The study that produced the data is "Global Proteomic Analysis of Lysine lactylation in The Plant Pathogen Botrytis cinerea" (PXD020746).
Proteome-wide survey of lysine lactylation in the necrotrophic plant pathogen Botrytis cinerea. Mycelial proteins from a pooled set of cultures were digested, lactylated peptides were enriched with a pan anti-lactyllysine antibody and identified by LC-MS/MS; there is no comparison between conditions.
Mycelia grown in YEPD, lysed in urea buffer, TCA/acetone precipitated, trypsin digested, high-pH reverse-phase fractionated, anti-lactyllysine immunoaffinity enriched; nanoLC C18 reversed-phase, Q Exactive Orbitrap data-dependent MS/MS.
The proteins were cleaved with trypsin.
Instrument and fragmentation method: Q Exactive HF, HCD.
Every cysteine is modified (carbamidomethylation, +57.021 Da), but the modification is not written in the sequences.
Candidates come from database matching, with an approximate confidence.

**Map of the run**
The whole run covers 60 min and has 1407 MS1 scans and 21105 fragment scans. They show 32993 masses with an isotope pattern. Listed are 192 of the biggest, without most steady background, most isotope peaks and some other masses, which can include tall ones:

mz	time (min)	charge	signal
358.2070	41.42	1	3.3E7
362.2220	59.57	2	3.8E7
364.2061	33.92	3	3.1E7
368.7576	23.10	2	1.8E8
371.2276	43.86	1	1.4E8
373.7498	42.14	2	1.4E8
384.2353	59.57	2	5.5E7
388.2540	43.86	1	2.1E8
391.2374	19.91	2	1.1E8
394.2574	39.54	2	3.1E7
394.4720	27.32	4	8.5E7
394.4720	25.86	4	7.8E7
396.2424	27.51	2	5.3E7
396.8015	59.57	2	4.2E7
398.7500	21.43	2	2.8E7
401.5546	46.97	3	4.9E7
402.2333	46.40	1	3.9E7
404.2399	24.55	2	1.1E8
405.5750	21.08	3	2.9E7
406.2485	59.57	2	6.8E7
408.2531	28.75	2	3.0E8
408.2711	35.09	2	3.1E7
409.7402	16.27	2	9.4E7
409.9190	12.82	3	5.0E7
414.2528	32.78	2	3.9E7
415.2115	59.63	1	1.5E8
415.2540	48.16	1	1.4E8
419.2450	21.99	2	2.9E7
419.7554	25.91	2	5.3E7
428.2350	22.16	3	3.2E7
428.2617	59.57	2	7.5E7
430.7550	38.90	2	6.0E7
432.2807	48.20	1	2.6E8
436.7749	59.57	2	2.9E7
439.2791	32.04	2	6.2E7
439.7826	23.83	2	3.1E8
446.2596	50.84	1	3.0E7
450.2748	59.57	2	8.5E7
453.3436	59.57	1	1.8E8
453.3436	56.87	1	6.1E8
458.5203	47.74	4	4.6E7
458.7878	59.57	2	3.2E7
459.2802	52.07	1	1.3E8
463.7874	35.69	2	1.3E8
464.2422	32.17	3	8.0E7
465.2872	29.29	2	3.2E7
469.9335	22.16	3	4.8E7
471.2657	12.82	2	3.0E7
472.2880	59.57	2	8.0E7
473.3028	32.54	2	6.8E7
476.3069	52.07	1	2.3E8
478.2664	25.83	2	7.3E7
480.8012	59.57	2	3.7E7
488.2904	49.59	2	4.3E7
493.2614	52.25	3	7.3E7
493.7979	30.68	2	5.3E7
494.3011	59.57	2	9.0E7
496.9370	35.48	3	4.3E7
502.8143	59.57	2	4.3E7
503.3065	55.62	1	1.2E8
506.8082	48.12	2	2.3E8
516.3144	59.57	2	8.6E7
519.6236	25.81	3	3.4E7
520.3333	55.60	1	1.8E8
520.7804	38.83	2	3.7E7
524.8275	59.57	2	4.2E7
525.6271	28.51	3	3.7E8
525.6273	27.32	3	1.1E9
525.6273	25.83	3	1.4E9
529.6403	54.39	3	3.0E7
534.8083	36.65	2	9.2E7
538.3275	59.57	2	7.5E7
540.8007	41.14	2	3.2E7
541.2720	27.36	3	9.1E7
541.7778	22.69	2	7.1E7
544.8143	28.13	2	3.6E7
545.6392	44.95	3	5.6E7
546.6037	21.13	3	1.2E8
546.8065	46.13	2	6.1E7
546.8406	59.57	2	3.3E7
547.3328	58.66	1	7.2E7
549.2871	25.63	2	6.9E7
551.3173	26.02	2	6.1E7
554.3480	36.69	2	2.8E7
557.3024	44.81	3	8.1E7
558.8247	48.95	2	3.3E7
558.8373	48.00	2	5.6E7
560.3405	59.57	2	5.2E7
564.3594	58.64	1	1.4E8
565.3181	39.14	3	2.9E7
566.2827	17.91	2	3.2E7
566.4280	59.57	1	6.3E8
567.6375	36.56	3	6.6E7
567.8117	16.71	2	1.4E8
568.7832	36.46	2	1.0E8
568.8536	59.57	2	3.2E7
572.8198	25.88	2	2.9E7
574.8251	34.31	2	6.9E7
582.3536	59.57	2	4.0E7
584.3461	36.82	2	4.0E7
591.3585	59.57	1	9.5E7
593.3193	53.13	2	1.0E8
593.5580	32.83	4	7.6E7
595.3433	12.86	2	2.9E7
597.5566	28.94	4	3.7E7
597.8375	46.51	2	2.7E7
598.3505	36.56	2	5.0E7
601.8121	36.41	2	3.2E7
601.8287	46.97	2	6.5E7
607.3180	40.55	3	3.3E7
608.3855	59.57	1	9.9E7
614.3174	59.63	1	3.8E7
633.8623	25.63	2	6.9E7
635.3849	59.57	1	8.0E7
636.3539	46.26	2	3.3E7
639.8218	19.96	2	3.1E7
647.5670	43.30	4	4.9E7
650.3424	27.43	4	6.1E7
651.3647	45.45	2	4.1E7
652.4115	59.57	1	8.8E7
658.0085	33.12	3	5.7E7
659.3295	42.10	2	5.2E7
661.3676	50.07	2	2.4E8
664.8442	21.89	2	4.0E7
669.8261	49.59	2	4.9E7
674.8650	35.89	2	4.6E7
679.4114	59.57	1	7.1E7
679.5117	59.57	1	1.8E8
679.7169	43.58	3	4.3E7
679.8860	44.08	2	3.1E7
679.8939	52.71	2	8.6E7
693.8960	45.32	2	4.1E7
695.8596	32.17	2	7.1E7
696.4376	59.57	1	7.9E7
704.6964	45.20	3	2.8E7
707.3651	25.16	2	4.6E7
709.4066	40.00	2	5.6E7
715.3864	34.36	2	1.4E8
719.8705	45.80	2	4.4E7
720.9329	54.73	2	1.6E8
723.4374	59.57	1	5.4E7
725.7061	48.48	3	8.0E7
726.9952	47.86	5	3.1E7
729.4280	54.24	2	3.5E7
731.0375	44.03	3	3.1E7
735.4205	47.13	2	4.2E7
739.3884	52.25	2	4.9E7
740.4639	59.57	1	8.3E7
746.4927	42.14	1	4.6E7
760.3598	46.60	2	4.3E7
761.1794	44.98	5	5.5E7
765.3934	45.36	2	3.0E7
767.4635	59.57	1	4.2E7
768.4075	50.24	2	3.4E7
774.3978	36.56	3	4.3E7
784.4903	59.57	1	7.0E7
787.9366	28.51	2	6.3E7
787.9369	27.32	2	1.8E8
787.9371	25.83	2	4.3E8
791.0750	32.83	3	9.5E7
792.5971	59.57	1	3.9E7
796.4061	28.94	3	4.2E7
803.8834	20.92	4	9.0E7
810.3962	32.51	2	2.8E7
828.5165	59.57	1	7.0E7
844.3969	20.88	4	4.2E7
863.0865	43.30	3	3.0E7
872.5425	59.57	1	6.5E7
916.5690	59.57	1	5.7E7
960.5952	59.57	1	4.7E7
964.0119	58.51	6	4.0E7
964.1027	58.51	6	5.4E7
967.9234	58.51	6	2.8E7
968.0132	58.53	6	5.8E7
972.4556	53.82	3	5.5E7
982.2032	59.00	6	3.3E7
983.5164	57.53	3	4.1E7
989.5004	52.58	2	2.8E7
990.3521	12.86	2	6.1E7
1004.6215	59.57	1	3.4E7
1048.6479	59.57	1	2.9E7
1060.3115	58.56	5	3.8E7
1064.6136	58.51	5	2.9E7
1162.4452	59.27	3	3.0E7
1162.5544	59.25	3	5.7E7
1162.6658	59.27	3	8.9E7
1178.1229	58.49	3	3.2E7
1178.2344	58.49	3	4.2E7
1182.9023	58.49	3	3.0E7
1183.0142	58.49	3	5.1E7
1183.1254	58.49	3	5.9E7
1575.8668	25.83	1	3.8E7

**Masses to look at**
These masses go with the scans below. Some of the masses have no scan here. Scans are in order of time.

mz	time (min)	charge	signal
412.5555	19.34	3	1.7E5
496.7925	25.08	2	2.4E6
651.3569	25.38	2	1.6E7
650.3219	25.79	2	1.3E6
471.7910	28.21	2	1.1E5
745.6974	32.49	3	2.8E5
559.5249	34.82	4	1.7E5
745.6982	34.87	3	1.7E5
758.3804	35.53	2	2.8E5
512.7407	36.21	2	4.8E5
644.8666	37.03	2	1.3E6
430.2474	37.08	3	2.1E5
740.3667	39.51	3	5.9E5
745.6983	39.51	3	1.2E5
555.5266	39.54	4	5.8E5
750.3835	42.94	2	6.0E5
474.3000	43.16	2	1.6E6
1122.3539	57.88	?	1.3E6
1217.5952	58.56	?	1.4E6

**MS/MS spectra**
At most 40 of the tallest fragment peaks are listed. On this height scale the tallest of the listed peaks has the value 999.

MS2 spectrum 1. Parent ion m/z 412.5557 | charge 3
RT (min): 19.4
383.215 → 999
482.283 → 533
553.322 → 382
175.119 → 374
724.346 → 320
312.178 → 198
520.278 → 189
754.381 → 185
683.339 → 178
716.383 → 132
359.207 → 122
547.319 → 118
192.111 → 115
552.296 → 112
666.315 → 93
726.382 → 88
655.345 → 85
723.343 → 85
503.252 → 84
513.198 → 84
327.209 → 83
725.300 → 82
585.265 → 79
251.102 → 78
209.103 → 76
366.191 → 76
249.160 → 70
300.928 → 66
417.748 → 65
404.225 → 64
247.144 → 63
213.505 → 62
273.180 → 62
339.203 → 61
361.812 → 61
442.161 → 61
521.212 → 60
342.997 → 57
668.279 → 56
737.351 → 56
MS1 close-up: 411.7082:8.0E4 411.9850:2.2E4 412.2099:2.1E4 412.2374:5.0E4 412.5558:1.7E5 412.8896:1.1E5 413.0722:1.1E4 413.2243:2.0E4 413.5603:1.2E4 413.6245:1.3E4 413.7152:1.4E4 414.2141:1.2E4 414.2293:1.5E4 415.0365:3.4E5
Explained peaks: y1 = 175.119, y2 = 312.178, y3 = 383.215, y3 2+ = 192.111, y4 = 482.283, y5 = 553.322, y6 = 716.383, b4 = 520.278, b5 = 683.339, b6 = 754.381, y3-NH3 = 366.191, b3-H2O = 339.203, b4-NH3 = 503.252, b5-NH3 = 666.315, b6-NH3 = 737.351, a5 = 655.345, a6 = 726.382, AH internal = 209.103, DYY internal = 442.161, DYYA internal = 513.198
Top candidate: KIDYYAVAHR
Certainty: 99%

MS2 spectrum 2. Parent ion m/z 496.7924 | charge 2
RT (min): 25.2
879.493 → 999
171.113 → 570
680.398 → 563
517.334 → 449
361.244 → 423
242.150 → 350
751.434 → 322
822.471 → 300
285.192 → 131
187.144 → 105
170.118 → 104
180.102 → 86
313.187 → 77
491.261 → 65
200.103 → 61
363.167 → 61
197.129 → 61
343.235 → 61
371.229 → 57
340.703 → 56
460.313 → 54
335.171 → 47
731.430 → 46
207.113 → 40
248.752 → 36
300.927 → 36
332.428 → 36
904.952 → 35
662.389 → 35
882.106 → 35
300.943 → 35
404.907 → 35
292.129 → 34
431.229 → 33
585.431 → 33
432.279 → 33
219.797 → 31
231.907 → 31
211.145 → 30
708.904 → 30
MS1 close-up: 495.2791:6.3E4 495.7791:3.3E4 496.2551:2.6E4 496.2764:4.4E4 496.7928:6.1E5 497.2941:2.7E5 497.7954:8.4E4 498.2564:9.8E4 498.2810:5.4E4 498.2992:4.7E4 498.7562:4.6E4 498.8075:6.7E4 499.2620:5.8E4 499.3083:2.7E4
Explained peaks: y2 = 361.244, y3 = 460.313, y4 = 517.334, y5 = 680.398, y5 2+ = 340.703, y6 = 751.434, y7 = 822.471, y8 = 879.493, b2 = 171.113, b3 = 242.150, b4 = 313.187, y2-H2O = 343.235, a4 = 285.192, GAA internal = 200.103, AYG internal = 292.129, GAAY internal = 363.167, GVK(hib) internal = 371.229
Top candidate: IGAAYGVK(hib)K
Certainty: 80%
Alternatives: IGAAYGVKK(hib) [10%]

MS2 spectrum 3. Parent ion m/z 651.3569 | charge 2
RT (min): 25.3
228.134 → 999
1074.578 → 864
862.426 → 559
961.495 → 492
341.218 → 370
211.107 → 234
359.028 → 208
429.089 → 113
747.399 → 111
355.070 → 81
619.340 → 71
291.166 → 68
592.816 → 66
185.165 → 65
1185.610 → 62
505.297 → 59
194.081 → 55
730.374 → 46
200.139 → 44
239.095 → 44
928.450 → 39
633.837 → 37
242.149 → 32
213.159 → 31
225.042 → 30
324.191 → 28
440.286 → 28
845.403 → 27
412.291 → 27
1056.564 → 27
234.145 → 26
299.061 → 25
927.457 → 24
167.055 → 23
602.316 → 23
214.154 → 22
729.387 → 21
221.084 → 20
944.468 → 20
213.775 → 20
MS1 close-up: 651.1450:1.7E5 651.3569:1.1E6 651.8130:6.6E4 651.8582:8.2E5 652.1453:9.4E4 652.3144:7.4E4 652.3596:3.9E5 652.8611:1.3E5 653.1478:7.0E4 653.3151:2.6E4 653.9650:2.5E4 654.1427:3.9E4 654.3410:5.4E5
Explained peaks: y2 = 234.145, y3 = 291.166, y4 = 505.297, y5 = 619.340, y6 = 747.399, y7 = 862.426, y8 = 961.495, y9 = 1074.578, b2 = 228.134, b3 = 341.218, b4 = 440.286, y5-NH3 = 602.316, y6-H2O = 729.387, y6-NH3 = 730.374, y7-NH3 = 845.403, y8-NH3 = 944.468, y9-H2O = 1056.564, y10-NH3 = 1185.610, y10-H2O 2+ = 592.816, b2-NH3 = 211.107, b3-NH3 = 324.191, a2 = 200.139, a4 = 412.291, LV-CO internal = 185.165, LV internal = 213.159, QL-CO internal = 214.154, QL internal = 242.149
Top candidate: VQLVDQNK(hib)GSK
Certainty: 90%

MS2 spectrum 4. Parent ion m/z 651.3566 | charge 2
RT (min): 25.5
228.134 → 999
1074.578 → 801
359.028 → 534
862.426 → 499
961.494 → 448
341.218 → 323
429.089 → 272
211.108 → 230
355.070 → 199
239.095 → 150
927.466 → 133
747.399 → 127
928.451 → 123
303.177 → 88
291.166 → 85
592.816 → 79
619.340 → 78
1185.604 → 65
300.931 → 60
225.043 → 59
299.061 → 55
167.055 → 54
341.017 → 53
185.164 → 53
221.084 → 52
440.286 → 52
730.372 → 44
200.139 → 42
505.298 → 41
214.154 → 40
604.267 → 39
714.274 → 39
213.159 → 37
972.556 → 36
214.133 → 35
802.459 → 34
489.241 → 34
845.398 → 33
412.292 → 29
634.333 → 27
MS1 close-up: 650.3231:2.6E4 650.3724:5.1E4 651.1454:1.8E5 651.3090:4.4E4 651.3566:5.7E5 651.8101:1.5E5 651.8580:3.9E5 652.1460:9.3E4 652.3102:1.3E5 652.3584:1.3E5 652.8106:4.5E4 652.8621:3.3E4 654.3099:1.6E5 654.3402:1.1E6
The same precursor as scan 3 and at about the same time. Recurring here: scan 3's b4, y3, y4, y5, y6, y7, y8 and y9.
Explained peaks: y3 = 291.166, y4 = 505.298, y5 = 619.340, y6 = 747.399, y7 = 862.426, y8 = 961.494, y9 = 1074.578, b2 = 228.134, b3 = 341.218, b4 = 440.286, y6-NH3 = 730.372, y7-NH3 = 845.398, y10-NH3 = 1185.604, y10-H2O 2+ = 592.816, b2-NH3 = 211.108, a2 = 200.139, a4 = 412.292, LV-CO internal = 185.164, LV internal = 213.159
Top candidate: VQLVDQNK(hib)GSK
Certainty: 90%

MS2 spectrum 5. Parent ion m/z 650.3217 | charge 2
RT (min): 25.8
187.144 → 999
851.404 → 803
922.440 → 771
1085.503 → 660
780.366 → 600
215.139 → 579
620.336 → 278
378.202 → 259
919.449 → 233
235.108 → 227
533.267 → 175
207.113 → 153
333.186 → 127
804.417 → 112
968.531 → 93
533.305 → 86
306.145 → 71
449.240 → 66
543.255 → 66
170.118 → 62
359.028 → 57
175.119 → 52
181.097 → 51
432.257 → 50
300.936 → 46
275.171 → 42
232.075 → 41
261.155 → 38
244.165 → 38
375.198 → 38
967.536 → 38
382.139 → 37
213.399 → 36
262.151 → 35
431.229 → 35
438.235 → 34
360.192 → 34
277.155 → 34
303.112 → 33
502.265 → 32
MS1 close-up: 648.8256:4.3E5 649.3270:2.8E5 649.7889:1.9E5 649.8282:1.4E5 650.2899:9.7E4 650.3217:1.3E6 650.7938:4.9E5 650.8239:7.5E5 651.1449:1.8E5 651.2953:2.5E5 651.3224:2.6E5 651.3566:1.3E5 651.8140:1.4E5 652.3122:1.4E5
Explained peaks: y1 = 175.119, y2 = 262.151, y3 = 333.186, y4 = 432.257, y5 = 533.305, y6 = 620.336, y7 = 780.366, y8 = 851.404, y9 = 922.440, y10 = 1085.503, y10 2+ = 543.255, b2 = 215.139, b3 = 378.202, b4 = 449.240, b3-H2O = 360.192, b4-H2O = 431.229, b5-H2O = 502.265, a2 = 187.144, YA-CO internal = 207.113, AC internal = 232.075, YA internal = 235.108, LY internal = 277.155, AAC internal = 303.112, YAA internal = 306.145
Top candidate: TLYAACSTVASR
Certainty: 99%

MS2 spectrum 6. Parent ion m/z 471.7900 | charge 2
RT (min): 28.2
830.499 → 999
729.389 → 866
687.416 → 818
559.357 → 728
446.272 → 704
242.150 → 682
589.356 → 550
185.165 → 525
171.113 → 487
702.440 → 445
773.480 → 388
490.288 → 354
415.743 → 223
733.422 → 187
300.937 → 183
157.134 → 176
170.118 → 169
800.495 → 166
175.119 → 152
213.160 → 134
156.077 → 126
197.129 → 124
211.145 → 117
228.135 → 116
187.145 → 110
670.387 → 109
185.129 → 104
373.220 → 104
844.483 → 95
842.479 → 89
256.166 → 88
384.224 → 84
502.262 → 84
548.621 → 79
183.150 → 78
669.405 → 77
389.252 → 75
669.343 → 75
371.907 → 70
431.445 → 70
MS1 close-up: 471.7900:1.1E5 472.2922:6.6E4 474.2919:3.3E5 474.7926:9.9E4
Explained peaks: y1 = 175.119, y2 = 389.252, y3 = 446.272, y4 = 559.357, y5 = 687.416, y6 = 800.495, b3 = 256.166, b4 = 384.224, y5-NH3 = 670.387
Top candidate: AAIQLGK(hib)R
Certainty: 90%

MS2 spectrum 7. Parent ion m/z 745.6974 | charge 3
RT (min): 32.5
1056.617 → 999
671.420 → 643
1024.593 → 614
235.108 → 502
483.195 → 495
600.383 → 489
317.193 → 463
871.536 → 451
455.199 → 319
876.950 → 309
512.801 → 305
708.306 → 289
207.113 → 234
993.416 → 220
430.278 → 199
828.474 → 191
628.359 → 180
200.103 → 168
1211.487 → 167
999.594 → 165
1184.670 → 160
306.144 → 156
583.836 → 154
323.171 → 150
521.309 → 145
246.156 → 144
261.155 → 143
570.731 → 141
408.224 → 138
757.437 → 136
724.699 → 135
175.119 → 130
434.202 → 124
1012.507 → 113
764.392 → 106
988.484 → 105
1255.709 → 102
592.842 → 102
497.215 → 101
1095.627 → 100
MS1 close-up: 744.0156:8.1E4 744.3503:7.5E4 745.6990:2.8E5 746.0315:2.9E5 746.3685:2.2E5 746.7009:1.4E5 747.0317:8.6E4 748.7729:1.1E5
Explained peaks: y2 = 261.155, y3 = 408.224, y4 = 521.309, y6 = 757.437, y7 = 828.474, y9 = 1024.593, y9 2+ = 512.801, y10 = 1095.627, y14 2+ = 764.392, y17 2+ = 876.950, b5 = 483.195, b8 = 708.306, b11 = 993.416, b11 2+ = 497.215, b12 2+ = 570.731, b13 = 1211.487, a5 = 455.199, PGAP internal = 323.171
Top candidate: SNSGHPGAPMGM(ox)APVAHVLFNK
Certainty: 85%
Alternatives: SNSGHPGAPM(ox)GMAPVAHVLFNK [5%]

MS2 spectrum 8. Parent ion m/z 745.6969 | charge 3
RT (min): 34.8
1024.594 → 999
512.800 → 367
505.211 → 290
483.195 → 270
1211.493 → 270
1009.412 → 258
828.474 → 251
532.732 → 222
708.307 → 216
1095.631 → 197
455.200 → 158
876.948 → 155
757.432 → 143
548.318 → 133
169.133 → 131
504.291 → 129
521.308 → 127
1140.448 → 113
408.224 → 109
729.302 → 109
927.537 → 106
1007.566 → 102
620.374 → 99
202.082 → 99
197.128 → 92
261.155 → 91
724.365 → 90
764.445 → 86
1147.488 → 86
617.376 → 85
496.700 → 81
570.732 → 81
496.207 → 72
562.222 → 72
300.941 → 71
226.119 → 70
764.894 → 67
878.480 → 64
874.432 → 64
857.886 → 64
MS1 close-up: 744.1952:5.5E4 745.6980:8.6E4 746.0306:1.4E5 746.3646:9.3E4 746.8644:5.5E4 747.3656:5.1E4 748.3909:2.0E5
Same precursor as scan 7, but 2 min later. A modification may sit on another residue here, which would move the fragments between the two sites. The peaks in common include that scan's y3, y4, y6, y7, y9, y9 2+, y10 and y17 2+.
Explained peaks: y2 = 261.155, y3 = 408.224, y4 = 521.308, y5 = 620.374, y6 = 757.432, y7 = 828.474, y8 = 927.537, y9 = 1024.594, y9 2+ = 512.800, y10 = 1095.631, y10 2+ = 548.318, y17 2+ = 876.948, b2 = 202.082, b5 = 483.195, b8 = 708.307, b11 = 1009.412, b11 2+ = 505.211, b12 = 1140.448, b12 2+ = 570.732, b13 = 1211.493, b18 2+ = 857.886, y9-NH3 = 1007.566, b11-H2O 2+ = 496.207, b11-NH3 2+ = 496.700, b12-NH3 2+ = 562.222, b13-CH4SO = 1147.488, a5 = 455.200, parent-CH4SO 3+ = 724.365, PV-CO internal = 169.133, PV internal = 197.128, PGA internal = 226.119, PVAHV internal = 504.291, PVAHVL internal = 617.376
Top candidate: SNSGHPGAPM(ox)GMAPVAHVLFNK
Certainty: 98%

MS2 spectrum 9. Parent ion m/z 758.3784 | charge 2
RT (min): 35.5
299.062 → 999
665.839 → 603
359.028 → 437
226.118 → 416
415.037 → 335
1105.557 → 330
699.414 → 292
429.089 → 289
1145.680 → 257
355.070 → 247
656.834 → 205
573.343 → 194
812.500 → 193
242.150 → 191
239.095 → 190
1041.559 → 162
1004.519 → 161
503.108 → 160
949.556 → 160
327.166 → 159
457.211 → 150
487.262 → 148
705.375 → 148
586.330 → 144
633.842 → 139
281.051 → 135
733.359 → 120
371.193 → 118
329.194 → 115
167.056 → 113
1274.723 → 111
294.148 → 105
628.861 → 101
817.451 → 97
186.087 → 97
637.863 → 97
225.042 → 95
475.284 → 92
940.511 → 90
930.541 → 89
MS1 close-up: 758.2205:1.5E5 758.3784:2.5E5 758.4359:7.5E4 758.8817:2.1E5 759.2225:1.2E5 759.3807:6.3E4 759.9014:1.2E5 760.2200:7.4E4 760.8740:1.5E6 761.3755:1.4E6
Explained peaks: y2 = 294.148, y3 = 457.211, y5 = 733.359, y8 = 1004.519, y9 = 1105.557, y11 2+ = 665.839, b2 = 186.087, y8-CH4SO = 940.511, y9-CH4SO = 1041.559, y11-CH4SO 2+ = 633.842, y11-H2O 2+ = 656.834, PQT internal = 327.166
Top candidate: ANPQTGTLYLYM(ox)K
Certainty: 99%

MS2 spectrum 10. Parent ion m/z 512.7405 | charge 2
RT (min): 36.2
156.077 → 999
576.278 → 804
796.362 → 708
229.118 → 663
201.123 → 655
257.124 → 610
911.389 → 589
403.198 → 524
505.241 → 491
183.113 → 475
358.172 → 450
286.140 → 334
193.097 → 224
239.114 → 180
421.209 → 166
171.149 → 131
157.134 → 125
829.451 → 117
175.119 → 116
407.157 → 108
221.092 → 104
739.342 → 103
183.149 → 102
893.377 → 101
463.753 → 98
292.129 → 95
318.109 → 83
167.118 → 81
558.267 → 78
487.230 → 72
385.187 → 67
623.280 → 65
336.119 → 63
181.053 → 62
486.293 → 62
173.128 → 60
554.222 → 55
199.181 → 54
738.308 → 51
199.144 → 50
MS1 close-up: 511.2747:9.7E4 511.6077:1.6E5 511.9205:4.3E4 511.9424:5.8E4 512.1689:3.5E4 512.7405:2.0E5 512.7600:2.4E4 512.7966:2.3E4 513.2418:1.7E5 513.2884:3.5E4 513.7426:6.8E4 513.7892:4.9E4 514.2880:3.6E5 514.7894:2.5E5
Explained peaks: y1 = 156.077, y2 = 257.124, y3 = 358.172, y4 = 505.241, y5 = 576.278, y6 = 739.342, y7 = 796.362, y8 = 911.389, b2 = 229.118, b3 = 286.140, y2-H2O = 239.114, y4-H2O = 487.230, y5-H2O = 558.267, y8-H2O = 893.377, a2 = 201.123, GY-CO internal = 193.097, GY internal = 221.092, GYA internal = 292.129, DGY internal = 336.119, DGYA internal = 407.157, AFTT internal = 421.209
Top candidate: LDGYAFTTH
Certainty: 99%

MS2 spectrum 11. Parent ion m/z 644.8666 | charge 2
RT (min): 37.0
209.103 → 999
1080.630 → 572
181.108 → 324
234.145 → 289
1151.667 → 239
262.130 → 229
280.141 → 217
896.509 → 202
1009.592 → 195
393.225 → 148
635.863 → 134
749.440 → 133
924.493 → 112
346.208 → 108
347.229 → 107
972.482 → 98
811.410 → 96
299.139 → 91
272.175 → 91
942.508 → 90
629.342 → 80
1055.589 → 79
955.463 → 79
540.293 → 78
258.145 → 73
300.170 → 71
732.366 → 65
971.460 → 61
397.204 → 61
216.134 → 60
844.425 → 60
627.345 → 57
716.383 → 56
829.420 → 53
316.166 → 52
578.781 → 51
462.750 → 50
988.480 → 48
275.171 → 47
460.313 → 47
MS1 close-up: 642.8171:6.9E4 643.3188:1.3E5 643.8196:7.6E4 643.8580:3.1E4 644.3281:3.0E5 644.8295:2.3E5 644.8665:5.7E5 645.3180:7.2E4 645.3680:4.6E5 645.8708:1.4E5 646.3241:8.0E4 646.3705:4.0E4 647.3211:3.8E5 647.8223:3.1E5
Explained peaks: y2 = 234.145, y3 = 347.229, y4 = 460.313, y7 = 749.440, y8 = 896.509, y9 = 1009.592, y10 = 1080.630, y11 = 1151.667, b2 = 209.103, b3 = 280.141, b4 = 393.225, b5 = 540.293, b8 = 829.420, b9 = 942.508, b10 = 1055.589, y2-H2O = 216.134, b3-H2O = 262.130, b8-H2O = 811.410, b9-H2O = 924.493, b9-H2O 2+ = 462.750, a2 = 181.108, parent-H2O 2+ = 635.863
Top candidate: HAALFTSTLLSK
Certainty: 99%

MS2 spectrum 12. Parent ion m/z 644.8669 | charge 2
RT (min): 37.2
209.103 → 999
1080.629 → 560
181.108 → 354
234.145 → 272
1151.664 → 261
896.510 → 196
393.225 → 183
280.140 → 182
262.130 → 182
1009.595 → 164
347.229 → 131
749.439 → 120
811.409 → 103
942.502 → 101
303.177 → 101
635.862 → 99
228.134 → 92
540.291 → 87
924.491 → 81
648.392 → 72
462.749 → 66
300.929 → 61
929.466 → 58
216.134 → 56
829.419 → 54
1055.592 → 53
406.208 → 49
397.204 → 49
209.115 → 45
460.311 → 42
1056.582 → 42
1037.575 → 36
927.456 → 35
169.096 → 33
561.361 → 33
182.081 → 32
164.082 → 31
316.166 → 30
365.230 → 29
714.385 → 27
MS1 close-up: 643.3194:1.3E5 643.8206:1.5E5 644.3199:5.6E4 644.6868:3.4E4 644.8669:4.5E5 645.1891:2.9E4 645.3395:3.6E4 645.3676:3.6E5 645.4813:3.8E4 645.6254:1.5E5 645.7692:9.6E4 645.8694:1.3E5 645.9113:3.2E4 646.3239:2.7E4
The same precursor as scan 11 and at about the same time. Recurring here: scan 11's y2, y3, y4, y7, y8, y9, y10 and y11.
Explained peaks: y2 = 234.145, y3 = 347.229, y4 = 460.311, y5 = 561.361, y6 = 648.392, y7 = 749.439, y8 = 896.510, y9 = 1009.595, y10 = 1080.629, y11 = 1151.664, b2 = 209.103, b3 = 280.140, b4 = 393.225, b5 = 540.291, b8 = 829.419, b9 = 942.502, b10 = 1055.592, y2-H2O = 216.134, b3-H2O = 262.130, b8-H2O = 811.409, b8-H2O 2+ = 406.208, b9-H2O = 924.491, b9-H2O 2+ = 462.749, b10-H2O = 1037.575, a2 = 181.108, a4 = 365.230, parent-H2O 2+ = 635.862
Top candidate: HAALFTSTLLSK
Certainty: 99%

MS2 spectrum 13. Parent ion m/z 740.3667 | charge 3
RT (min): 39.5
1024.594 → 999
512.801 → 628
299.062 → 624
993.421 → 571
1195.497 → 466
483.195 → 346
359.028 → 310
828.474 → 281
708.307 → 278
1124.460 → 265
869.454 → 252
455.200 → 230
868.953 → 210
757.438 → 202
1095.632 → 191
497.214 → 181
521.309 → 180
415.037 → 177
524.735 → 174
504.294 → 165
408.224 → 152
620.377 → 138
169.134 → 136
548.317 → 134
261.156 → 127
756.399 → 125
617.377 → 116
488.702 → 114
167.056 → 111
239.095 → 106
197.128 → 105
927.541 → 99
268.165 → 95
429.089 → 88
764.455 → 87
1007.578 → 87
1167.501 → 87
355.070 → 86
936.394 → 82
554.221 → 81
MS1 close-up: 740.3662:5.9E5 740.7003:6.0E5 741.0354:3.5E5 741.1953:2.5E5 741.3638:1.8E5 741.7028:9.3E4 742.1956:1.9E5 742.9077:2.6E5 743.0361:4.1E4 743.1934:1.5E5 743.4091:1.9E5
Relative to scan 8, the neutral mass is about 15.99 Da lighter. Recurring here: scan 8's y5, y6, y7, y8, y9, y9 2+, y10 and y10 2+. Shifted by that mass, divided by the ion's charge: that scan's b11 to 993.421, b11 2+ to 497.214, b12 to 1124.460, b13 to 1195.497, y17 2+ to 868.953.
Explained peaks: y2 = 261.156, y3 = 408.224, y4 = 521.309, y5 = 620.377, y6 = 757.438, y7 = 828.474, y8 = 927.541, y9 = 1024.594, y9 2+ = 512.801, y10 = 1095.632, y10 2+ = 548.317, y14 2+ = 756.399, y17 2+ = 868.953, b5 = 483.195, b8 = 708.307, b10 = 936.394, b11 = 993.421, b11 2+ = 497.214, b12 = 1124.460, b13 = 1195.497, b11-NH3 2+ = 488.702, b12-NH3 2+ = 554.221, a5 = 455.200, a13 = 1167.501, PV-CO internal = 169.134, PV internal = 197.128, APV internal = 268.165, PVAHV internal = 504.294, PVAHVL internal = 617.377, y17 2+ M+1 = 869.454
Top candidate: SNSGHPGAPMGMAPVAHVLFNK
Certainty: 99%

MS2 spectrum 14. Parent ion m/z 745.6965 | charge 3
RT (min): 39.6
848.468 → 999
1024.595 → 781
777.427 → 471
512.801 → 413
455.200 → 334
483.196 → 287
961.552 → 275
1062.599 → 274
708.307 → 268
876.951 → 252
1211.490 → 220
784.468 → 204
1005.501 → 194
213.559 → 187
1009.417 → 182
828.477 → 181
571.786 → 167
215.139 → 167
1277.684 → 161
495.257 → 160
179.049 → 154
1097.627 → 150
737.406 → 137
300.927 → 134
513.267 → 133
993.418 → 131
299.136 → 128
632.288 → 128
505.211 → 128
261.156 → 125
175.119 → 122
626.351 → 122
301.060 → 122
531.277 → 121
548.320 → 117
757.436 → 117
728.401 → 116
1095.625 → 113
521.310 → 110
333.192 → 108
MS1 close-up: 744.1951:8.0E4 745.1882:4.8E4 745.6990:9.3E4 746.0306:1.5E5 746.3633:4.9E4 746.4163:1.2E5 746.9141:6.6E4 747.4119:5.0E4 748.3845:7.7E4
The same precursor as scan 8, but 5 min later. Shared peaks include that scan's y4, y6, y7, y9, y9 2+, y10, y10 2+ and y17 2+.
Explained peaks: y2 = 261.156, y4 = 521.310, y6 = 757.436, y7 = 828.477, y9 = 1024.595, y9 2+ = 512.801, y10 = 1095.625, y10 2+ = 548.320, y17 2+ = 876.951, b5 = 483.196, b8 = 708.307, b11 = 1009.417, b11 2+ = 505.211, b13 = 1211.490, a5 = 455.200
Top candidate: SNSGHPGAPM(ox)GMAPVAHVLFNK
Certainty: 80%
Alternatives: SNSGHPGAPMGM(ox)APVAHVLFNK [5%]

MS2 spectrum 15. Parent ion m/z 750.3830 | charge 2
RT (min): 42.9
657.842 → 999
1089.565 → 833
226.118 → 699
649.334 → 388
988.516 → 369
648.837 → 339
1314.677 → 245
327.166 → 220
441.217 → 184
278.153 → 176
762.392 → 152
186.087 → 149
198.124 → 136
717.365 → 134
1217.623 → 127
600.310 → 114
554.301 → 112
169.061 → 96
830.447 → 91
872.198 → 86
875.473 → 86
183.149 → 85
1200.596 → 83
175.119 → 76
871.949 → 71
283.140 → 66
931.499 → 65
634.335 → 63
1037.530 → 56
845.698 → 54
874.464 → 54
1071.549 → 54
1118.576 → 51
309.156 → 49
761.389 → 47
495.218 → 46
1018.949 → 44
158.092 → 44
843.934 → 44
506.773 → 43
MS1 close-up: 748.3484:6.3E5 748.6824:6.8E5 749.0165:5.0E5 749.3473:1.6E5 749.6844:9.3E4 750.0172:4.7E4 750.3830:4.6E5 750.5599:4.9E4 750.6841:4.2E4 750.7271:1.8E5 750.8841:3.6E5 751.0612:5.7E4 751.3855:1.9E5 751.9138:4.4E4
Compared with scan 9, this peptide measures about 15.99 Da lighter. The peaks in common include that scan's b2. Moved by the same mass: that scan's y2 to 278.153, y3 to 441.217, y5 to 717.365, y8 to 988.516, y9 to 1089.565.
Explained peaks: y2 = 278.153, y3 = 441.217, y4 = 554.301, y5 = 717.365, y6 = 830.447, y7 = 931.499, y8 = 988.516, y9 = 1089.565, y10 = 1217.623, y11 = 1314.677, y11 2+ = 657.842, b2 = 186.087, b3 = 283.140, y9-H2O = 1071.549, y10-NH3 = 1200.596, y10-H2O 2+ = 600.310, y11-H2O 2+ = 648.837, y11-NH3 2+ = 649.334, b2-NH3 = 169.061, b5-NH3 = 495.218, a2 = 158.092, PQ-CO internal = 198.124, PQ internal = 226.118, PQT-H2O internal = 309.156, PQT internal = 327.166
Top candidate: ANPQTGTLYLYMK
Certainty: 99%

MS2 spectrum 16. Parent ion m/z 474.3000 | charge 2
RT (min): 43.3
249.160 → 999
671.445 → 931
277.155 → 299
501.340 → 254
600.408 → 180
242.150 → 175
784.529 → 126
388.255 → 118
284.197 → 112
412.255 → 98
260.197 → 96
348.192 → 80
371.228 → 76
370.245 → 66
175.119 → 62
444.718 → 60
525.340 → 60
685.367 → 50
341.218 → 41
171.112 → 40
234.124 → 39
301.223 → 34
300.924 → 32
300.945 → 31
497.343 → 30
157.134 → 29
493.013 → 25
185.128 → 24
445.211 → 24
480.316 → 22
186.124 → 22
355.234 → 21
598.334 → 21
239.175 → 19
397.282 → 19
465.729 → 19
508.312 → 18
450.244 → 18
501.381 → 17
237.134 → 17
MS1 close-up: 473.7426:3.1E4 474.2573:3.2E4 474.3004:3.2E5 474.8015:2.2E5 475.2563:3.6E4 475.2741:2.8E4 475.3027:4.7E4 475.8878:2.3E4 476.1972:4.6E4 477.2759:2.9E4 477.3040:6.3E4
Explained peaks: y2 = 260.197, y3 = 388.255, y4 = 501.340, y5 = 600.408, y6 = 671.445, y7 = 784.529, b2 = 277.155, b3 = 348.192, y3-H2O = 370.245, y3-NH3 = 371.228, a2 = 249.160, LA-CO internal = 157.134, AV internal = 171.112, LA internal = 185.128, IQ internal = 242.150, LAV internal = 284.197, VIQ internal = 341.218, IQL internal = 355.234, LAVI internal = 397.282, AVIQ internal = 412.255
Top candidate: YLAVIQLK
Certainty: 95%

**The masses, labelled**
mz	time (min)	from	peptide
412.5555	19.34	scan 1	KIDYYAVAHR
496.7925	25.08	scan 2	IGAAYGVK(hib)K (site uncertain)
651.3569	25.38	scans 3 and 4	VQLVDQNK(hib)GSK
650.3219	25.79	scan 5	TLYAACSTVASR
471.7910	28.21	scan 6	AAIQLGK(hib)R
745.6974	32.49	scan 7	SNSGHPGAPMGM(ox)APVAHVLFNK (site uncertain)
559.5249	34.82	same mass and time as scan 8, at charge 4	SNSGHPGAPM(ox)GMAPVAHVLFNK
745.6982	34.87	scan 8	SNSGHPGAPM(ox)GMAPVAHVLFNK
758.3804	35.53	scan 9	ANPQTGTLYLYM(ox)K
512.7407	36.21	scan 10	LDGYAFTTH
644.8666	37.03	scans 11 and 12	HAALFTSTLLSK
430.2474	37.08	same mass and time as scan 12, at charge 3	HAALFTSTLLSK
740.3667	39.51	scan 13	SNSGHPGAPMGMAPVAHVLFNK
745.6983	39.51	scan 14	SNSGHPGAPM(ox)GMAPVAHVLFNK (site uncertain)
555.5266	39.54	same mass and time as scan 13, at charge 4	SNSGHPGAPMGMAPVAHVLFNK
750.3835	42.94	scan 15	ANPQTGTLYLYMK
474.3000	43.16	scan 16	YLAVIQLK
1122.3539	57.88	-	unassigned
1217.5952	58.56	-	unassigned